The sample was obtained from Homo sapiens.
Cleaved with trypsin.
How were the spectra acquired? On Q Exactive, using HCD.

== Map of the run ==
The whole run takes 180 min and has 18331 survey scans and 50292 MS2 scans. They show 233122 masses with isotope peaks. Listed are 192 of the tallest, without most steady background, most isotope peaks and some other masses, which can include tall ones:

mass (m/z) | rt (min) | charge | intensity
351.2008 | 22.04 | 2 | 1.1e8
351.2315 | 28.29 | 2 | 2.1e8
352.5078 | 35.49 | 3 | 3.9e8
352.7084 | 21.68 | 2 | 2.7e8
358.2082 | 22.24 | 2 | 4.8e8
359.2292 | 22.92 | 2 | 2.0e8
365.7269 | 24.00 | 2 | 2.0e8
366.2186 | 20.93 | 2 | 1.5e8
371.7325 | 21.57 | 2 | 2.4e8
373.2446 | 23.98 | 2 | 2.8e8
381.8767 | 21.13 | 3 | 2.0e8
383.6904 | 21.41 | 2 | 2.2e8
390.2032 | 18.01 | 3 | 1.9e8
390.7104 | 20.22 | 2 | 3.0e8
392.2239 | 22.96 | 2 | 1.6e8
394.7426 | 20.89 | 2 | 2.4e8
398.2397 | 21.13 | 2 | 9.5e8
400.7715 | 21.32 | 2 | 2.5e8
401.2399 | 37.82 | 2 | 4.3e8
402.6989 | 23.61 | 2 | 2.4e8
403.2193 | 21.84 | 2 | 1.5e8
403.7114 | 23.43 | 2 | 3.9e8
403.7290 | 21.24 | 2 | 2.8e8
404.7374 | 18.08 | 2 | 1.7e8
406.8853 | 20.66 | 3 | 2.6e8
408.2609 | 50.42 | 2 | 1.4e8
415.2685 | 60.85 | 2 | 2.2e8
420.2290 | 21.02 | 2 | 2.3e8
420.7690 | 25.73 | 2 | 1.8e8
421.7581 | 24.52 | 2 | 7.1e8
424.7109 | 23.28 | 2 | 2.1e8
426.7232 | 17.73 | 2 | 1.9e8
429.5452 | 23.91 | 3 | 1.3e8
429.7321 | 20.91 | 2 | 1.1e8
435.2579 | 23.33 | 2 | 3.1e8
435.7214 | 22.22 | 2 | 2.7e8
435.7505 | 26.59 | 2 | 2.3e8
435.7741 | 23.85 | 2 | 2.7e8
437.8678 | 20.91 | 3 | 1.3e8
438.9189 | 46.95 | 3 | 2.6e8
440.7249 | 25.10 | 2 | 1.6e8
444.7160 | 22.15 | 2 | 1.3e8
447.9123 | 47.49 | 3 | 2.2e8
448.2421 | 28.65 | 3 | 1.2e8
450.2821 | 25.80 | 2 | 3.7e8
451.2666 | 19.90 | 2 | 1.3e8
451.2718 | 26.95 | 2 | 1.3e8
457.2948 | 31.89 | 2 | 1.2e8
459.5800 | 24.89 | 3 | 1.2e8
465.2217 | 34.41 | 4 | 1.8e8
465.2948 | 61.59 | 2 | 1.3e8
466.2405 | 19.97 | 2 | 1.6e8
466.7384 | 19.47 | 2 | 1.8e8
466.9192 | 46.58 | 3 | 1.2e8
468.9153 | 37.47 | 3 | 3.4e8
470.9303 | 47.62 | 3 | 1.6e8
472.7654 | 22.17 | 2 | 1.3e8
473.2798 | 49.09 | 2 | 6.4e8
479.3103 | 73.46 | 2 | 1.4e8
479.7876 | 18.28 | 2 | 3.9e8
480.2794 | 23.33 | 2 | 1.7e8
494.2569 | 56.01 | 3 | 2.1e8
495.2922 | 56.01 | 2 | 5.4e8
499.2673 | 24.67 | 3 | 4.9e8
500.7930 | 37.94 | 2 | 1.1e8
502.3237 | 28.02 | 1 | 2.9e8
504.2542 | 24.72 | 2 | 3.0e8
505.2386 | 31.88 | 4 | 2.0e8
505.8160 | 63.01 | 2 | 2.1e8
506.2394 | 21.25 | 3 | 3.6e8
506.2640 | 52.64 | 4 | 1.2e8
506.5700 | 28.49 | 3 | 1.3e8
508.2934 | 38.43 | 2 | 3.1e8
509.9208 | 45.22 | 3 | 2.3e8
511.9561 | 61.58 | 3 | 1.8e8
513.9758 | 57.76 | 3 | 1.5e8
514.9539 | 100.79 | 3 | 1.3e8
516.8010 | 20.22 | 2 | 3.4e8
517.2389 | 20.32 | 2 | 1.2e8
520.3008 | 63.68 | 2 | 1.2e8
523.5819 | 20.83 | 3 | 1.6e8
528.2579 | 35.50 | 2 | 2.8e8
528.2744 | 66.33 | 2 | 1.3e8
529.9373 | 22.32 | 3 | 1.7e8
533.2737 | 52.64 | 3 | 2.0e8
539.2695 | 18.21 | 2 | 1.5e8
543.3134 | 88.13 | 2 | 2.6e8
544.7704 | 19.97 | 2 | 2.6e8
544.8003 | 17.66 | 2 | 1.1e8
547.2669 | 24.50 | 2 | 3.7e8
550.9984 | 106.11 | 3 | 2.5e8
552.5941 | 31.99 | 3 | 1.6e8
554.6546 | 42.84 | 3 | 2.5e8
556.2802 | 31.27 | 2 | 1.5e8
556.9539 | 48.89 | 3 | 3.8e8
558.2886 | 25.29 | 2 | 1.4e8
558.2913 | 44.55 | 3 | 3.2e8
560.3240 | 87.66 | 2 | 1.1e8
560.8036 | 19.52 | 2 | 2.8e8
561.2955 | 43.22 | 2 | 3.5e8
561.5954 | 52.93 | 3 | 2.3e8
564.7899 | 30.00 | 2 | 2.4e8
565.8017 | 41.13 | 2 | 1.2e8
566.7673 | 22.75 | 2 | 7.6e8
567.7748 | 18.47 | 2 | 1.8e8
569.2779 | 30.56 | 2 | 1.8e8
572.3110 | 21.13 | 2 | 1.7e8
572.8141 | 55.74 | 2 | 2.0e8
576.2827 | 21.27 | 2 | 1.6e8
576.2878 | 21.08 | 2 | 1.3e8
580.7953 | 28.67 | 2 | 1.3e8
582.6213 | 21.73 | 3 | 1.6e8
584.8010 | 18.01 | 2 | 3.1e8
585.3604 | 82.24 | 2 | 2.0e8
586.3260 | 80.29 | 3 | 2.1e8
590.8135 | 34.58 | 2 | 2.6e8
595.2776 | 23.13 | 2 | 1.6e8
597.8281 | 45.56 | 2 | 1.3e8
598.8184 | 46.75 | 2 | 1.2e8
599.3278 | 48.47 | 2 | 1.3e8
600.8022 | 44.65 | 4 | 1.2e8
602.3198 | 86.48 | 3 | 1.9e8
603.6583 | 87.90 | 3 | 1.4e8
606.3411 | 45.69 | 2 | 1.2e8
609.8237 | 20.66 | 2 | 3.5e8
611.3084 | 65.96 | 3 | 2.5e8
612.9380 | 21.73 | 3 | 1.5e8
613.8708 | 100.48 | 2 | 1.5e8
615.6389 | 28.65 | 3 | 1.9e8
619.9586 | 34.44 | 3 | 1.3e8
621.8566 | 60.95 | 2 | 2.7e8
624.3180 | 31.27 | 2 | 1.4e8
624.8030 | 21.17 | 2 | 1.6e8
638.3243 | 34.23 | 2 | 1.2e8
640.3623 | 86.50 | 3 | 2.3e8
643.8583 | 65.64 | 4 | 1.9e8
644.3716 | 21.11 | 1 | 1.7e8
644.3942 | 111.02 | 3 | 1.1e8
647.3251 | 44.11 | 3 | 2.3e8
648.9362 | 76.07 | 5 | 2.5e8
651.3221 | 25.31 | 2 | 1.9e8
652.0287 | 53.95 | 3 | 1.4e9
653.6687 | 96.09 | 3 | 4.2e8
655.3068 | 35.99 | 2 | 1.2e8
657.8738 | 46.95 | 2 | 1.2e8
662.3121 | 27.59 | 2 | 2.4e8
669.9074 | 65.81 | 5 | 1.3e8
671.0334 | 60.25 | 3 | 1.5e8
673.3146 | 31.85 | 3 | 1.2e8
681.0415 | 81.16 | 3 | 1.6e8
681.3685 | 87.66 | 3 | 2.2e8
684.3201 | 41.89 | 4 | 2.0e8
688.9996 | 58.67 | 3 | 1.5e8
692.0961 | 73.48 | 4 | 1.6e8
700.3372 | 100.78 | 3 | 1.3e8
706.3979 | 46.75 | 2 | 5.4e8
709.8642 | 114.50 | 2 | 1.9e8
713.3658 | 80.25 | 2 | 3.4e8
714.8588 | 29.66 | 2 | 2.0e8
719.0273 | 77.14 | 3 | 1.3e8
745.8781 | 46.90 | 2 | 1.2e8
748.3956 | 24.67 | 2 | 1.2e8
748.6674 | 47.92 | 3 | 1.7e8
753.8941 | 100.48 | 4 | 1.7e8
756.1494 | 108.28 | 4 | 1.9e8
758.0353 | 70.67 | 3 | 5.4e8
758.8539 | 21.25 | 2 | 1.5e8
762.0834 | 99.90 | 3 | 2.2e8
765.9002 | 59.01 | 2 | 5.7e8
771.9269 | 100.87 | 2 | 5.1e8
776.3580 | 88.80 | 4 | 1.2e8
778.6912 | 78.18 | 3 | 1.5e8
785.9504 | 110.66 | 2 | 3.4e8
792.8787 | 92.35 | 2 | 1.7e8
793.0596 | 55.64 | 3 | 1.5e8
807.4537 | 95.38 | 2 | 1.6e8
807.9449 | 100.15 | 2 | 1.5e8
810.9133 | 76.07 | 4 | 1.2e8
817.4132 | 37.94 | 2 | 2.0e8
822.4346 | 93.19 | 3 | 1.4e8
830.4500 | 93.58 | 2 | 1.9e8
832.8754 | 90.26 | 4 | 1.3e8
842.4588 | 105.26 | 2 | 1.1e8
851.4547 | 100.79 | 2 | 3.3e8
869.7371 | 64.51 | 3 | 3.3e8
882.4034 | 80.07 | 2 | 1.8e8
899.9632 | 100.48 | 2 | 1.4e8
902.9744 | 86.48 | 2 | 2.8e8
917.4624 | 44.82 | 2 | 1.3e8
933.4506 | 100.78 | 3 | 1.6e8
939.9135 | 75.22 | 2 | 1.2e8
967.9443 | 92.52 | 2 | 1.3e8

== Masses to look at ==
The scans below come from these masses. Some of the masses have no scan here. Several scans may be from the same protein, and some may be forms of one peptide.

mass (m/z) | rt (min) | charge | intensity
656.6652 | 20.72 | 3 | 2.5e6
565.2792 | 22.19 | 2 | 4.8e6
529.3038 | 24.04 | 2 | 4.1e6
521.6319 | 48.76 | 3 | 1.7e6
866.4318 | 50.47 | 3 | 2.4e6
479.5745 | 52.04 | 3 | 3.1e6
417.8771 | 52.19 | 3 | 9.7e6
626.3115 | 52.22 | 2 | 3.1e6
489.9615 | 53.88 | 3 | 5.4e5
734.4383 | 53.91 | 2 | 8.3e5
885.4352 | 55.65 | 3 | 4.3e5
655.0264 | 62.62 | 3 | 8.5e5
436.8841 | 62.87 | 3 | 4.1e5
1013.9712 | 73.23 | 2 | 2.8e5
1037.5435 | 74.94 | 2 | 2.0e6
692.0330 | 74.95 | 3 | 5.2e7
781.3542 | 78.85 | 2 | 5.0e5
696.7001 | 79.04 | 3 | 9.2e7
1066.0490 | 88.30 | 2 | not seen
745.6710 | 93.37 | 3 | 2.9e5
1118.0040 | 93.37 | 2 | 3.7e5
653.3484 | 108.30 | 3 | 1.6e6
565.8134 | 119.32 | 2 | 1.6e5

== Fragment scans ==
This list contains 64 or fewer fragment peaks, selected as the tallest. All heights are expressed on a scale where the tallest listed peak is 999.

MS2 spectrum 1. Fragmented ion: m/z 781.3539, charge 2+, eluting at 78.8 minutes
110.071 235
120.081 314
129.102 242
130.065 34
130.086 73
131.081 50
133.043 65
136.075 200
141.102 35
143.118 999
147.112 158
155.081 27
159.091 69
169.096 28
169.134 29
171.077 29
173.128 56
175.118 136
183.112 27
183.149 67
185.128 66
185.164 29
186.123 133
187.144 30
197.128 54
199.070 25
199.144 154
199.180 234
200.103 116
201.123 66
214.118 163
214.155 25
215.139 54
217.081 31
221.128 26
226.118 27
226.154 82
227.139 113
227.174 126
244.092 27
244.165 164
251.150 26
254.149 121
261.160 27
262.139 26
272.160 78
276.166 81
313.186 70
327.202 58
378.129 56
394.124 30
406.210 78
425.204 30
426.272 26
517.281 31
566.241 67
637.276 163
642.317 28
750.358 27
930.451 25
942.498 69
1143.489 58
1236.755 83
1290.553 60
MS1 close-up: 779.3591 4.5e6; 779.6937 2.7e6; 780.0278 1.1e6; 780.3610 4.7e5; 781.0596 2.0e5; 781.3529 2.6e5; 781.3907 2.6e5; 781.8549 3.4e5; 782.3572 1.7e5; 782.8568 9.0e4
Peptide: (cam)-ITFDDYIAC(cam)C(cam)VK
Estimated confidence: leaning
Peak assignments:
143.12	a1
120.08	Imm-F
129.10	y1-H2O
136.08	Imm-Y
244.17	a2
637.28	y5
147.11	y1
254.15	b2-H2O
272.16	b2
406.21	y3
130.09	y1-NH3
566.24	y4
185.13	internal-IA
133.04	Imm-C(cam)
1290.55	y10
1143.49	y9
378.13	internal-FDD
394.12	internal-DDY
750.36	y6

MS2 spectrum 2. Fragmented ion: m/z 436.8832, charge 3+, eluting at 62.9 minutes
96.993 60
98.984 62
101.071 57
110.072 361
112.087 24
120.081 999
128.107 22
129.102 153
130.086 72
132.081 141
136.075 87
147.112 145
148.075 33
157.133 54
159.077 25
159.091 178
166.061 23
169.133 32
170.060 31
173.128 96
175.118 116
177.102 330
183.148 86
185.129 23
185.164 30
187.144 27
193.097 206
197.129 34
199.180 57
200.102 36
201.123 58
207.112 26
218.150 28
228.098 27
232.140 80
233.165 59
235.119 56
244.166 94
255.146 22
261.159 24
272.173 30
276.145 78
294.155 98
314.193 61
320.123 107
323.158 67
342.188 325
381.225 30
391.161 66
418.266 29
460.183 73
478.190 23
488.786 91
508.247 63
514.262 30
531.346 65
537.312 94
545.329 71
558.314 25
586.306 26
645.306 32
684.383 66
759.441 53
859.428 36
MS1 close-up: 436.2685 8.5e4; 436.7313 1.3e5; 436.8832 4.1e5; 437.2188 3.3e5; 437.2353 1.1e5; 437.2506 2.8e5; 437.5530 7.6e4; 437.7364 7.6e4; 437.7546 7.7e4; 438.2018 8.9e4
Peptide: (cam)-FDASFFGVHPK
Estimated confidence: leaning
Peak assignments:
120.08	Imm-F
110.07	Imm-H
177.10	a1
129.10	y1-H2O
147.11	y1
320.12	b2
294.16	internal-GVH
244.17	y2
537.31	y5
460.18	b4-H2O
130.09	y1-NH3
684.38	y6
391.16	b3
235.12	internal-HP
381.23	y3
159.08	internal-AS
478.19	b4

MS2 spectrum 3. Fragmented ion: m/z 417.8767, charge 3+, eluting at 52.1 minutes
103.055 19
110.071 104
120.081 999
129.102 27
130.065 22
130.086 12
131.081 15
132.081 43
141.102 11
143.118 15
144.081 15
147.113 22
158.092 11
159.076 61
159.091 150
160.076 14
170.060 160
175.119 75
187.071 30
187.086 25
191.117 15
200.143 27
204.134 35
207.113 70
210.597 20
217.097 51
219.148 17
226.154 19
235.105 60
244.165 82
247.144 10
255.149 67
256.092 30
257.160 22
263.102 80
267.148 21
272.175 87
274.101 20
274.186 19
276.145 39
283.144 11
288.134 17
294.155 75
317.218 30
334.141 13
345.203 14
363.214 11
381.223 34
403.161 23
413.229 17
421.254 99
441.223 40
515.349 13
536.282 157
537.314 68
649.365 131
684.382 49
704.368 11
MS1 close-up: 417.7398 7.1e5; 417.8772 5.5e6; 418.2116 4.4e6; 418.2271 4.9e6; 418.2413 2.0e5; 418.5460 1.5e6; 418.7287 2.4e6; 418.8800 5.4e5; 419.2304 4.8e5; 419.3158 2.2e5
Peptide: FDASFFGVHPK
Estimated confidence: confident
Peak assignments:
120.08	Imm-F
110.07	Imm-H
244.17	y2
263.10	b2
294.16	internal-GVH
537.31	y5
159.08	internal-AS
235.11	a2
684.38	y6
441.22	internal-FGVH
381.22	y3
256.09	internal-DAS-H2O
187.07	internal-DA
129.10	y1-H2O
403.16	b4-H2O
147.11	y1
274.10	internal-DAS
226.15	y2-H2O
131.08	internal-AS-CO
191.12	y3++
334.14	b3
130.09	y1-NH3
363.21	y3-H2O

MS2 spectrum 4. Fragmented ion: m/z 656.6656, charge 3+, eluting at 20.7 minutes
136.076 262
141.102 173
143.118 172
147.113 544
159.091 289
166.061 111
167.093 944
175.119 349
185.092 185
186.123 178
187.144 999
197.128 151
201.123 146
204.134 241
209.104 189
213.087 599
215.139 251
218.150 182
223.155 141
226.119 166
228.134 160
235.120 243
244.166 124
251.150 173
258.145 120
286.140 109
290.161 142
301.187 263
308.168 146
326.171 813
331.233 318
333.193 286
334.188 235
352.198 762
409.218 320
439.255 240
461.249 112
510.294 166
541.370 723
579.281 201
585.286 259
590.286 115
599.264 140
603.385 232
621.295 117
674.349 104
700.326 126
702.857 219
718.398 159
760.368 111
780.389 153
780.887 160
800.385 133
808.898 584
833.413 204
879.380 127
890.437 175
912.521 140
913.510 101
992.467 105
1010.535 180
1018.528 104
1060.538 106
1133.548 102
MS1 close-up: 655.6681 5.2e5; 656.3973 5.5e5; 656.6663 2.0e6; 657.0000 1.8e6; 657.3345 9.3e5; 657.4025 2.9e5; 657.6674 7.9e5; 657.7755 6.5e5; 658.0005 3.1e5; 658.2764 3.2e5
Peptide: TLHPDLGTDK(cam)DKEQWK
Estimated confidence: tentative
Other candidates: TLHPDLGTDKDK(cam)EQWK [doubtful]; TLHPDLGTDKD(cam)KEQWK [doubtful]
Peak assignments under the best match:
187.14	a2
326.17	internal-PDL
352.20	b3
808.90	y13++
147.11	y1
409.22	b8-H2O++
159.09	Imm-W
333.19	y2
585.29	y14+++
215.14	b2
334.19	b3-H2O
702.86	y11++
833.41	y6
197.13	b2-H2O
599.26	internal-PDLGTD
800.39	y13-NH3++
590.29	y4
461.25	y3
760.37	y12++
286.14	internal-DLG
1018.53	y7
1133.55	y8

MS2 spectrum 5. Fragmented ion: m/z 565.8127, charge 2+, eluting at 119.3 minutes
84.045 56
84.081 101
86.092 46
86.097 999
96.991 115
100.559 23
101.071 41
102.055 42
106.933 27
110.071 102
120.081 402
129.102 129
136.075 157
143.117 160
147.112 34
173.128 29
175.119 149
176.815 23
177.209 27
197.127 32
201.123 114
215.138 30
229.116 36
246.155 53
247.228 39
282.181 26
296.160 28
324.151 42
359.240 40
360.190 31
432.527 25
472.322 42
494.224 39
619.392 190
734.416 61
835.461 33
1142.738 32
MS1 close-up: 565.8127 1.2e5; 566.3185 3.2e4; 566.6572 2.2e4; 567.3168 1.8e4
Peptide: (pyro)-QALTDFLLAR
Estimated confidence: confident
Peak assignments:
86.10	Imm-L/I
120.08	Imm-F
619.39	y5
175.12	y1
734.42	y6
84.05	a1
246.16	y2
472.32	y4
101.07	Imm-Q
359.24	y3
494.22	b5-H2O
835.46	y7
197.13	internal-LT-H2O
215.14	internal-LT
296.16	b3

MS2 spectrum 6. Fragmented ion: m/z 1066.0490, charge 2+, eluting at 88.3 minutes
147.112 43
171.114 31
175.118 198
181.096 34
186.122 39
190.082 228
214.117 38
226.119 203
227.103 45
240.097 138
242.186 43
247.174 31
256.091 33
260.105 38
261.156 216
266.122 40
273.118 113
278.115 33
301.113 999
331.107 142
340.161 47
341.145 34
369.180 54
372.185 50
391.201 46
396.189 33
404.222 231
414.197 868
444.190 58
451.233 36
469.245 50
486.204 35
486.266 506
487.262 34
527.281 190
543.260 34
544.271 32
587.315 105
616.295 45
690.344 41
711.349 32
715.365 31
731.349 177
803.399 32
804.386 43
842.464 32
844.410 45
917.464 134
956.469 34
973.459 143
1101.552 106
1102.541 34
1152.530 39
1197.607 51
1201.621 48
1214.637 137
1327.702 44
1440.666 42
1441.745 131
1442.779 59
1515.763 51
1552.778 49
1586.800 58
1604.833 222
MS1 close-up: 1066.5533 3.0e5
Peptide: (cam)-DQLIYNLLKEEQTPQNK
Estimated confidence: leaning
Peak assignments:
301.11	b2
414.20	b3
486.27	y4
1604.83	y13
261.16	y2
226.12	internal-PQ
527.28	b4
973.46	y8
1214.64	y10
917.46	b7
1441.75	y12
273.12	a2
1101.55	y9
587.32	y5
1586.80	y13-H2O
1197.61	y10-NH3
469.25	y4-NH3
372.19	y3-NH3
340.16	internal-PQN
844.41	y7
1327.70	y11
147.11	y1
804.39	b6
242.19	internal-LK
690.34	b5
396.19	b3-H2O
278.12	internal-YN
715.37	y6

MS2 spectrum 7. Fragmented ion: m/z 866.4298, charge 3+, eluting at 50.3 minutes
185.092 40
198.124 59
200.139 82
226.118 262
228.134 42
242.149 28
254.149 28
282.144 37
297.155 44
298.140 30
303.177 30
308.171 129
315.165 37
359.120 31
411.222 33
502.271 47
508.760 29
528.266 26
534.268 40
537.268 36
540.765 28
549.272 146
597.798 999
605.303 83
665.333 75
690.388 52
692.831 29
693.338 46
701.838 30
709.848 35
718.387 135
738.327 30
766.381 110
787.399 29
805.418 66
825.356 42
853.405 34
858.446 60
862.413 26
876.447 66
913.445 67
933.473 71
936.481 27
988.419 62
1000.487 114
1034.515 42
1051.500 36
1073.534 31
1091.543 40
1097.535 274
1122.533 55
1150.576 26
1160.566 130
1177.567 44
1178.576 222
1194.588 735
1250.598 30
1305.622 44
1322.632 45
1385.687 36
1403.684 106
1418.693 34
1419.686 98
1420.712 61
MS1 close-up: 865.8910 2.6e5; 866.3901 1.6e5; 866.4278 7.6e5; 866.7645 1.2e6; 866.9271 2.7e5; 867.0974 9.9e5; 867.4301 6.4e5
Peptide: LGHPEALSAGTGSPQPPSFTYAQQR
Estimated confidence: confident
Peak assignments:
597.80	y10++
1194.59	y10
1097.54	y9
226.12	internal-PQ
1178.58	b13
549.27	y9++
718.39	b7
1160.57	b13-H2O
308.17	b3
1000.49	y8
766.38	y6
1403.68	b15
1419.69	y12
605.30	b6
665.33	y5
933.47	b10
913.45	y7
876.45	b9
805.42	b8
858.45	b9-H2O
198.12	internal-PQ-CO
690.39	a7
502.27	y4
693.34	b15-H2O++
1322.63	y11
1177.57	y10-NH3
1305.62	y11-NH3
1034.52	b11
1091.54	b12
185.09	internal-SP
534.27	b5
282.14	internal-PPS
1385.69	b15-H2O
537.27	b12-H2O++
411.22	internal-PEAL
1073.53	b12-H2O
701.84	y12-NH3++
298.14	internal-PEA
303.18	y2
508.76	b11-H2O++
787.40	b8-H2O
540.77	y9-NH3++
1150.58	a13

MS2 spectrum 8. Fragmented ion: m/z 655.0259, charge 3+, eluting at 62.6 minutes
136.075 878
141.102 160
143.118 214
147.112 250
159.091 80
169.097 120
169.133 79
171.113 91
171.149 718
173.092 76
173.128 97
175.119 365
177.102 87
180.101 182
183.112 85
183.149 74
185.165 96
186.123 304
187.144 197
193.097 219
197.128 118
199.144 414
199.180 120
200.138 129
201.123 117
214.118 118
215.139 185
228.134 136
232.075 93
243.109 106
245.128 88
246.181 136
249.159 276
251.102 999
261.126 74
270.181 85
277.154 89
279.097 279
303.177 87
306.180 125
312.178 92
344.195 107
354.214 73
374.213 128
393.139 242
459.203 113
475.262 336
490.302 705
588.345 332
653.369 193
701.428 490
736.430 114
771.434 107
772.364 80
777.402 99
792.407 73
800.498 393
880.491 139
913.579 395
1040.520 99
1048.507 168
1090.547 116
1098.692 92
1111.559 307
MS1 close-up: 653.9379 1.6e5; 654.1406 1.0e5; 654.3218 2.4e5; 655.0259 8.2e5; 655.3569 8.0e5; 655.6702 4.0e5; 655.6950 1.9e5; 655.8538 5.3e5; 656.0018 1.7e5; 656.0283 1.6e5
Peptide: DYNVTANSK(cam)LVIITAGAR
Estimated confidence: fairly confident
Peak assignments:
251.10	a2
136.08	Imm-Y
701.43	y7
913.58	y9
800.50	y8
175.12	y1
475.26	y5
588.35	y6
279.10	b2
393.14	b3
374.21	y4
736.43	y14++
1098.69	y10
303.18	y3

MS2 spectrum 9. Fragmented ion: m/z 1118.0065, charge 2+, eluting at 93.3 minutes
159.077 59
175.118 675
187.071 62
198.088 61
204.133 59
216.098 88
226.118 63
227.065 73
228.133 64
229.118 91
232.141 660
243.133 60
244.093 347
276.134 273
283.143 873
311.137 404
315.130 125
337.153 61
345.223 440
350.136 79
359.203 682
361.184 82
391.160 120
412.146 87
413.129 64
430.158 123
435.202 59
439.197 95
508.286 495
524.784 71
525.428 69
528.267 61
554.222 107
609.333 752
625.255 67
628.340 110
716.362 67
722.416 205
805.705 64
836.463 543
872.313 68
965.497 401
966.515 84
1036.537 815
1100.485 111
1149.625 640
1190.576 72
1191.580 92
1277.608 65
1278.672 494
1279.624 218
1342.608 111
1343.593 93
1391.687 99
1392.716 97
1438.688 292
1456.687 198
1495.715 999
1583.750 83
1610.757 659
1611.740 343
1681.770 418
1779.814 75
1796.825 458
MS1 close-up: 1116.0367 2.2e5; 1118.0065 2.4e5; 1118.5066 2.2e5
Peptide: YFQDADGC(cam)ELAENITYLGR
Estimated confidence: confident
Peak assignments:
1495.72	y13
283.14	a2
1036.54	y9
609.33	y5
175.12	y1
232.14	y2
1610.76	y14
1149.63	y10
836.46	y7
508.29	y4
1278.67	y11
1796.83	y16
345.22	y3
1681.77	y15
311.14	b2
965.50	y8
244.09	internal-QD
1438.69	y12
276.13	internal-FQ
722.42	y6
315.13	internal-QDA
430.16	internal-QDAD
391.16	internal-FQD
554.22	b4
439.20	b3
216.10	internal-QD-CO
625.26	b5
228.13	internal-NI
187.07	internal-DA
243.13	internal-EL
159.08	internal-DA-CO

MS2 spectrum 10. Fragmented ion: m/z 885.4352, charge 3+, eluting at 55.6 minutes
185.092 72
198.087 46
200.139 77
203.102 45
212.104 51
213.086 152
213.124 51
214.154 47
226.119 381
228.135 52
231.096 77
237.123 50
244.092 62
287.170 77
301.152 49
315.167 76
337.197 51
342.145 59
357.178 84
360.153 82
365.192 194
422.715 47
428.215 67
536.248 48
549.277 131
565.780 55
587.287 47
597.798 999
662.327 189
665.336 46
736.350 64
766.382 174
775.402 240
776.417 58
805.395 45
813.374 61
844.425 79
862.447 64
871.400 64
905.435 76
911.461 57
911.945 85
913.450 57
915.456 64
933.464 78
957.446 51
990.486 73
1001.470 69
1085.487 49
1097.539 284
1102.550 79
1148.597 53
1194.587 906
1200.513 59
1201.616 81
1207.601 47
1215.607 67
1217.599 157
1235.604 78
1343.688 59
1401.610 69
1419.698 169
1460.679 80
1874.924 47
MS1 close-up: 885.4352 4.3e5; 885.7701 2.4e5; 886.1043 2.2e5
Relative to scan 7, the neutral mass is about 57.02 Da heavier. Recurring here: scan 7's y5, y6, y7, y9, y9++, y10, y10++ and y12. Shifted by that mass: that scan's b3 to 365.19, b6 to 662.33, b7 to 775.40, b8 to 862.45, b9 to 933.46.
Peptide: (cam)-LGHPEALSAGTGSPQPPSFTYAQQR
Estimated confidence: tentative
Other candidates: LGH(cam)PEALSAGTGSPQPPSFTYAQQR [doubtful]
Peak assignments under the best match:
597.80	y10++
1194.59	y10
226.12	internal-PQ
1097.54	y9
775.40	b7
365.19	b3
662.33	b6
766.38	y6
1419.70	y12
1217.60	b13-H2O
549.28	y9++
844.43	b8-H2O
1235.60	b13
933.46	b9
200.14	a2
990.49	b10
185.09	internal-SP
862.45	b8
915.46	b9-H2O
913.45	y7
565.78	b12-H2O++
228.14	b2
337.20	a3
422.72	b8-H2O++
1207.60	a13
665.34	y5

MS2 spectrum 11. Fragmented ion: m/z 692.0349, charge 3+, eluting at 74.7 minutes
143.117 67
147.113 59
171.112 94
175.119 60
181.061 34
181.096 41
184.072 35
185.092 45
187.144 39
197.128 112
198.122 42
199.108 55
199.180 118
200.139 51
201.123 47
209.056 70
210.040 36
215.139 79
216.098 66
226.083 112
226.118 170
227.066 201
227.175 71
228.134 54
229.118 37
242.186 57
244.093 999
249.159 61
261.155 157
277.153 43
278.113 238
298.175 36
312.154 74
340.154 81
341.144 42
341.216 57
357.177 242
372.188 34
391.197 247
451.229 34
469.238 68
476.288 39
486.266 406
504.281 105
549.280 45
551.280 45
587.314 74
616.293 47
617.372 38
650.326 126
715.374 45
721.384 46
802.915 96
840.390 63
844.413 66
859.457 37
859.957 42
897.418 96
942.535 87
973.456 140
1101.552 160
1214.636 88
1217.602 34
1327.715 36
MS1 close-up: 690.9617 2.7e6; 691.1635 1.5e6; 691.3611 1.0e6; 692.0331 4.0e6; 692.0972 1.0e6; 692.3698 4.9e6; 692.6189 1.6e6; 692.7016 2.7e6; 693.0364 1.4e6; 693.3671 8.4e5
Peptide: DQLIYNLLKEEQTPQNK
Estimated confidence: confident
Peak assignments:
244.09	b2
486.27	y4
391.20	internal-IYN
357.18	b3
278.11	internal-YN
227.07	b2-NH3
226.12	internal-PQ
1101.55	y9
261.16	y2
973.46	y8
199.18	internal-LI-CO
226.08	b2-H2O
504.28	internal-LIYN
802.92	y13++
171.11	internal-TP-CO
1214.64	y10
340.15	b3-NH3
587.31	y5
227.18	internal-LI
469.24	y4-NH3
844.41	y7
216.10	a2
249.16	internal-IY-CO
147.11	y1
242.19	internal-LK
341.22	internal-NLL
199.11	internal-TP
228.13	internal-NL
200.14	internal-NL-CO
616.29	b5-NH3
721.38	y12++
715.37	y6
551.28	y9++
277.15	internal-IY
859.96	y14++ 13C
198.12	internal-PQ-CO
181.10	internal-TP-H2O
859.46	y14++
1327.72	y11
372.19	y3-NH3

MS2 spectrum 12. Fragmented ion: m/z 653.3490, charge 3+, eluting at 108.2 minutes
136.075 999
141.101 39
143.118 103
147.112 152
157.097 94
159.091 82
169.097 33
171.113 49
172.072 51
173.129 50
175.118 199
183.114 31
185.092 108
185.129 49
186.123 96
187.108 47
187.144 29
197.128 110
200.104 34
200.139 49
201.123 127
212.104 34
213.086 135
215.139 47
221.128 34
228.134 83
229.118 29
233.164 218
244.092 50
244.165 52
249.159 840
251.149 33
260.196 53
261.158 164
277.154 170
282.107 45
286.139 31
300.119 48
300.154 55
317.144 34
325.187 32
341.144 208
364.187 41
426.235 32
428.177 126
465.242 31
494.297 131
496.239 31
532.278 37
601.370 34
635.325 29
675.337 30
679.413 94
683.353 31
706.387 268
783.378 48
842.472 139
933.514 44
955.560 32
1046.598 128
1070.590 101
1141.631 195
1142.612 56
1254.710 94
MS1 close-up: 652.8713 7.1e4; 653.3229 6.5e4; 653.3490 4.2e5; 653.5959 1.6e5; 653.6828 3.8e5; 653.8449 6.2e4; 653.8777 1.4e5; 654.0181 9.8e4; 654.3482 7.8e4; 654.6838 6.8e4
Peptide: YISPDQLADLYK(cam)SFIK
Estimated confidence: fairly confident
Peak assignments:
136.08	Imm-Y
249.16	a2
233.16	internal-FI-CO
341.14	internal-PDQ
1141.63	y9
277.15	b2
261.16	internal-FI
147.11	y1
842.47	y6
213.09	internal-PD
494.30	y4
201.12	internal-IS
428.18	internal-SPDQ
185.09	internal-SP
1070.59	y8
157.10	internal-SP-CO
1254.71	y10
679.41	y5
300.15	internal-LAD
260.20	y2
244.09	internal-DQ
173.13	internal-IS-CO
185.13	internal-LA
300.12	internal-SPD
282.11	internal-SPD-H2O
364.19	b3
955.56	y7
183.11	internal-IS-H2O
229.12	internal-DL

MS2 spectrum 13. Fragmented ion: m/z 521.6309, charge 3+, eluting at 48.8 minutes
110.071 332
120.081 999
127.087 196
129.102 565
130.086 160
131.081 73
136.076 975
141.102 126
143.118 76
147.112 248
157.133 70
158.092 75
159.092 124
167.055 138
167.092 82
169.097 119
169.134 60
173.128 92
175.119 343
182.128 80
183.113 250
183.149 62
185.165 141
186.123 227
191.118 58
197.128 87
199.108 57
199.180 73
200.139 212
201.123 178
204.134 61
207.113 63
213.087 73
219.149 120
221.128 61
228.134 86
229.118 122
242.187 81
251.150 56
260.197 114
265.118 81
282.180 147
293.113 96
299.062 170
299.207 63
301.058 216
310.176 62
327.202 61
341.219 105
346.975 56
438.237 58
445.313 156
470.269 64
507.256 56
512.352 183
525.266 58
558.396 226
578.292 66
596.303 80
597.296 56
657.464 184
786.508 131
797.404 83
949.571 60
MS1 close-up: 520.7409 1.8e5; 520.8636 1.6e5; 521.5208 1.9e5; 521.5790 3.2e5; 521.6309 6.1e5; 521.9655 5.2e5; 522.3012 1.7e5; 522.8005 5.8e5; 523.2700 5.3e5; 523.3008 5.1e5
Peptide: QVVESAYEVIK(cam)LK
Estimated confidence: fairly confident
Peak assignments:
136.08	Imm-Y
129.10	y1-H2O
147.11	y1
558.40	y4
200.14	a2
657.46	y5
130.09	y1-NH3
445.31	y3
786.51	y6
260.20	y2
228.13	b2
242.19	y2-H2O
596.30	b6-H2O
299.21	a3
310.18	b3-NH3
327.20	b3
949.57	y7
525.27	b5-H2O
438.24	b4-H2O

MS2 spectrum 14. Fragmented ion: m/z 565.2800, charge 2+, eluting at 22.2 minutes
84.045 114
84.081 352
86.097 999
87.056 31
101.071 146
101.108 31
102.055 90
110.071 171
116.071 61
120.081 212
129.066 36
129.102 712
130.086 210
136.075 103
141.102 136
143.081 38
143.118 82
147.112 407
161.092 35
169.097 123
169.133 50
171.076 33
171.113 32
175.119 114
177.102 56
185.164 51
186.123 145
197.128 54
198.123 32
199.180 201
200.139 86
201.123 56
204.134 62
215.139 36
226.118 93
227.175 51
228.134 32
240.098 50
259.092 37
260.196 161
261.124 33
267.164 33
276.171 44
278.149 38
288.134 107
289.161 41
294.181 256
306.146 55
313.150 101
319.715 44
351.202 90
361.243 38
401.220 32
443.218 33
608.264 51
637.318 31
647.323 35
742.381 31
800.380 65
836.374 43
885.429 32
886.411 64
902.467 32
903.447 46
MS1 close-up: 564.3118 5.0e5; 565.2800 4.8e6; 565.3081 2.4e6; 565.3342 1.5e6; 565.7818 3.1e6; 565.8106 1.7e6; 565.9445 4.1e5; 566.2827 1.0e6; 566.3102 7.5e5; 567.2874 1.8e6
Peptide: (cam)-SGKYDLDFK
Estimated confidence: tentative
Other candidates: SGK(cam)YDLDFK [doubtful]
Peak assignments under the best match:
86.10	Imm-L/I
129.10	y1-H2O
147.11	y1
84.08	Imm-K-NH3
294.18	y2
120.08	Imm-F
130.09	y1-NH3
136.08	Imm-Y
313.15	b3-NH3
800.38	y6
608.26	b5
276.17	y2-H2O
836.37	b7
637.32	y5
101.11	Imm-K

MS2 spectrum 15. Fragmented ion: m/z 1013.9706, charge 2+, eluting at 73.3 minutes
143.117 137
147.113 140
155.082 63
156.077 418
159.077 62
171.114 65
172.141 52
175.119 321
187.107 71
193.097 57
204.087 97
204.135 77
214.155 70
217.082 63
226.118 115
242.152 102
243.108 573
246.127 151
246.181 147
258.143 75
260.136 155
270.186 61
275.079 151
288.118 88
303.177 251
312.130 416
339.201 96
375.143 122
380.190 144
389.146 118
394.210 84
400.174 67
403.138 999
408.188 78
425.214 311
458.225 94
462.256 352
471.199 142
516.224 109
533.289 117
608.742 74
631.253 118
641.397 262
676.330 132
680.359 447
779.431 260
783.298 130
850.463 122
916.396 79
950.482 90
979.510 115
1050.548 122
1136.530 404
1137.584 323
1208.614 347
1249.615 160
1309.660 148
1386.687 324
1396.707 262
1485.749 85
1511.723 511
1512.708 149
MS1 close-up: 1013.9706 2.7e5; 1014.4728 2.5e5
Peptide: (cam)-ANC(cam)IDSTASAEAVFASEVK
Estimated confidence: leaning
Peak assignments:
403.14	b3
243.11	b2
1511.72	y15
680.36	y6
462.26	y4
1208.61	y12
1137.58	y11
1396.71	y14
779.43	y7
275.08	internal-NC(cam)
1309.66	y13
246.18	y2
147.11	y1
143.12	internal-AV-CO
1050.55	y10
375.14	a3
850.46	y8
389.15	internal-C(cam)ID
631.25	b5
533.29	y5
979.51	y9
516.22	b4
288.12	internal-SAE
171.11	internal-AV
217.08	internal-SE
159.08	internal-AS

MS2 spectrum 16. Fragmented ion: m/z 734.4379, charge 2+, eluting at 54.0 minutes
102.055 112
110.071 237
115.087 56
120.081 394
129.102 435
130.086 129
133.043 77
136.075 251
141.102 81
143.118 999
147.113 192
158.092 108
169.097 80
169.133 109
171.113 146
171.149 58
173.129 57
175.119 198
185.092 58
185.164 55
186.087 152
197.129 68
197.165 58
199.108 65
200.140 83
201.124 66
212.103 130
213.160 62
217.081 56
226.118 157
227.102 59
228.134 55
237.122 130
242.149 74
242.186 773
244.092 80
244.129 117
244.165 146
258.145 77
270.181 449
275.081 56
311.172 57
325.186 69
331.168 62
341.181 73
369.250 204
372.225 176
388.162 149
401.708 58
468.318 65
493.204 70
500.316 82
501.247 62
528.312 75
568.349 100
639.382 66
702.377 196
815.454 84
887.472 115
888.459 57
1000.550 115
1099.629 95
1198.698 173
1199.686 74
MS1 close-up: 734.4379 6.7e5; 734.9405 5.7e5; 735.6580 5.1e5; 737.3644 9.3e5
Peptide: (cam)-LVVVLC(cam)NLKPQK
Estimated confidence: fairly confident
Peak assignments:
143.12	a1
242.19	a2
270.18	b2
129.10	y1-H2O
369.25	b3
147.11	y1
372.23	y3
1198.70	y10
226.12	internal-PQ
388.16	internal-LC(cam)N
171.11	b1
130.09	y1-NH3
887.47	y7
1099.63	y9
200.14	internal-NL-CO
500.32	y4
133.04	Imm-C(cam)
258.15	y2-NH3
468.32	b4
501.25	internal-LC(cam)NL
213.16	internal-VL
275.08	internal-C(cam)N
185.16	internal-VL-CO
228.13	internal-NL

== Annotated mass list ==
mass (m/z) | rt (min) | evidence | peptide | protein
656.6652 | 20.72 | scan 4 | TLHPDLGTDK(cam)DKEQWK (only a guess) | LDHA, if the peptide is right
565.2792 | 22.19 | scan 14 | (cam)-SGKYDLDFK (uncertain) | ENO1, if the peptide is right
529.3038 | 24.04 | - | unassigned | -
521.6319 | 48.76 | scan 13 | QVVESAYEVIK(cam)LK | LDHA
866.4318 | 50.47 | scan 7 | LGHPEALSAGTGSPQPPSFTYAQQR | ZYX
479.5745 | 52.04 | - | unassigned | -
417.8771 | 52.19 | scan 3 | FDASFFGVHPK | FASN
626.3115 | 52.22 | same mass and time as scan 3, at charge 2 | FDASFFGVHPK | FASN
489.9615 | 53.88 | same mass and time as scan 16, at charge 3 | (cam)-LVVVLC(cam)NLKPQK | YARS1
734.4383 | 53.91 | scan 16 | (cam)-LVVVLC(cam)NLKPQK | YARS1
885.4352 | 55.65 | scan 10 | (cam)-LGHPEALSAGTGSPQPPSFTYAQQR (uncertain) | ZYX, if the peptide is right
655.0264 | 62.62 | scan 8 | DYNVTANSK(cam)LVIITAGAR | LDHA
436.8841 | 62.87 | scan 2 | (cam)-FDASFFGVHPK (uncertain) | FASN, if the peptide is right
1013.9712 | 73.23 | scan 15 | (cam)-ANC(cam)IDSTASAEAVFASEVK (uncertain) | FBL, if the peptide is right
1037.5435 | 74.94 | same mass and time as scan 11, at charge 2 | DQLIYNLLKEEQTPQNK | LDHA
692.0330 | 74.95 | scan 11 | DQLIYNLLKEEQTPQNK | LDHA
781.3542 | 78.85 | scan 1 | (cam)-ITFDDYIAC(cam)C(cam)VK (uncertain) | SRI, if the peptide is right
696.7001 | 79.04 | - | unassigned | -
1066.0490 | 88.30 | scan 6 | (cam)-DQLIYNLLKEEQTPQNK (uncertain) | LDHA, if the peptide is right
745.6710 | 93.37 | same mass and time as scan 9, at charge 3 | YFQDADGC(cam)ELAENITYLGR | CWF19L1
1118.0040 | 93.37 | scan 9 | YFQDADGC(cam)ELAENITYLGR | CWF19L1
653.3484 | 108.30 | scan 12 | YISPDQLADLYK(cam)SFIK | ENO1
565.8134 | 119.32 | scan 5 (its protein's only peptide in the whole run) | (pyro)-QALTDFLLAR | COG1 (rests on one peptide)

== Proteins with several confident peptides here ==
- Scans 8, 11 and 13: 3 peptides of L-lactate dehydrogenase A chain (LDHA, P00338). These scans cover residues 6-22, 82-99 and 233-245 of its 332 residues. Scans 4 and 6 may belong here too.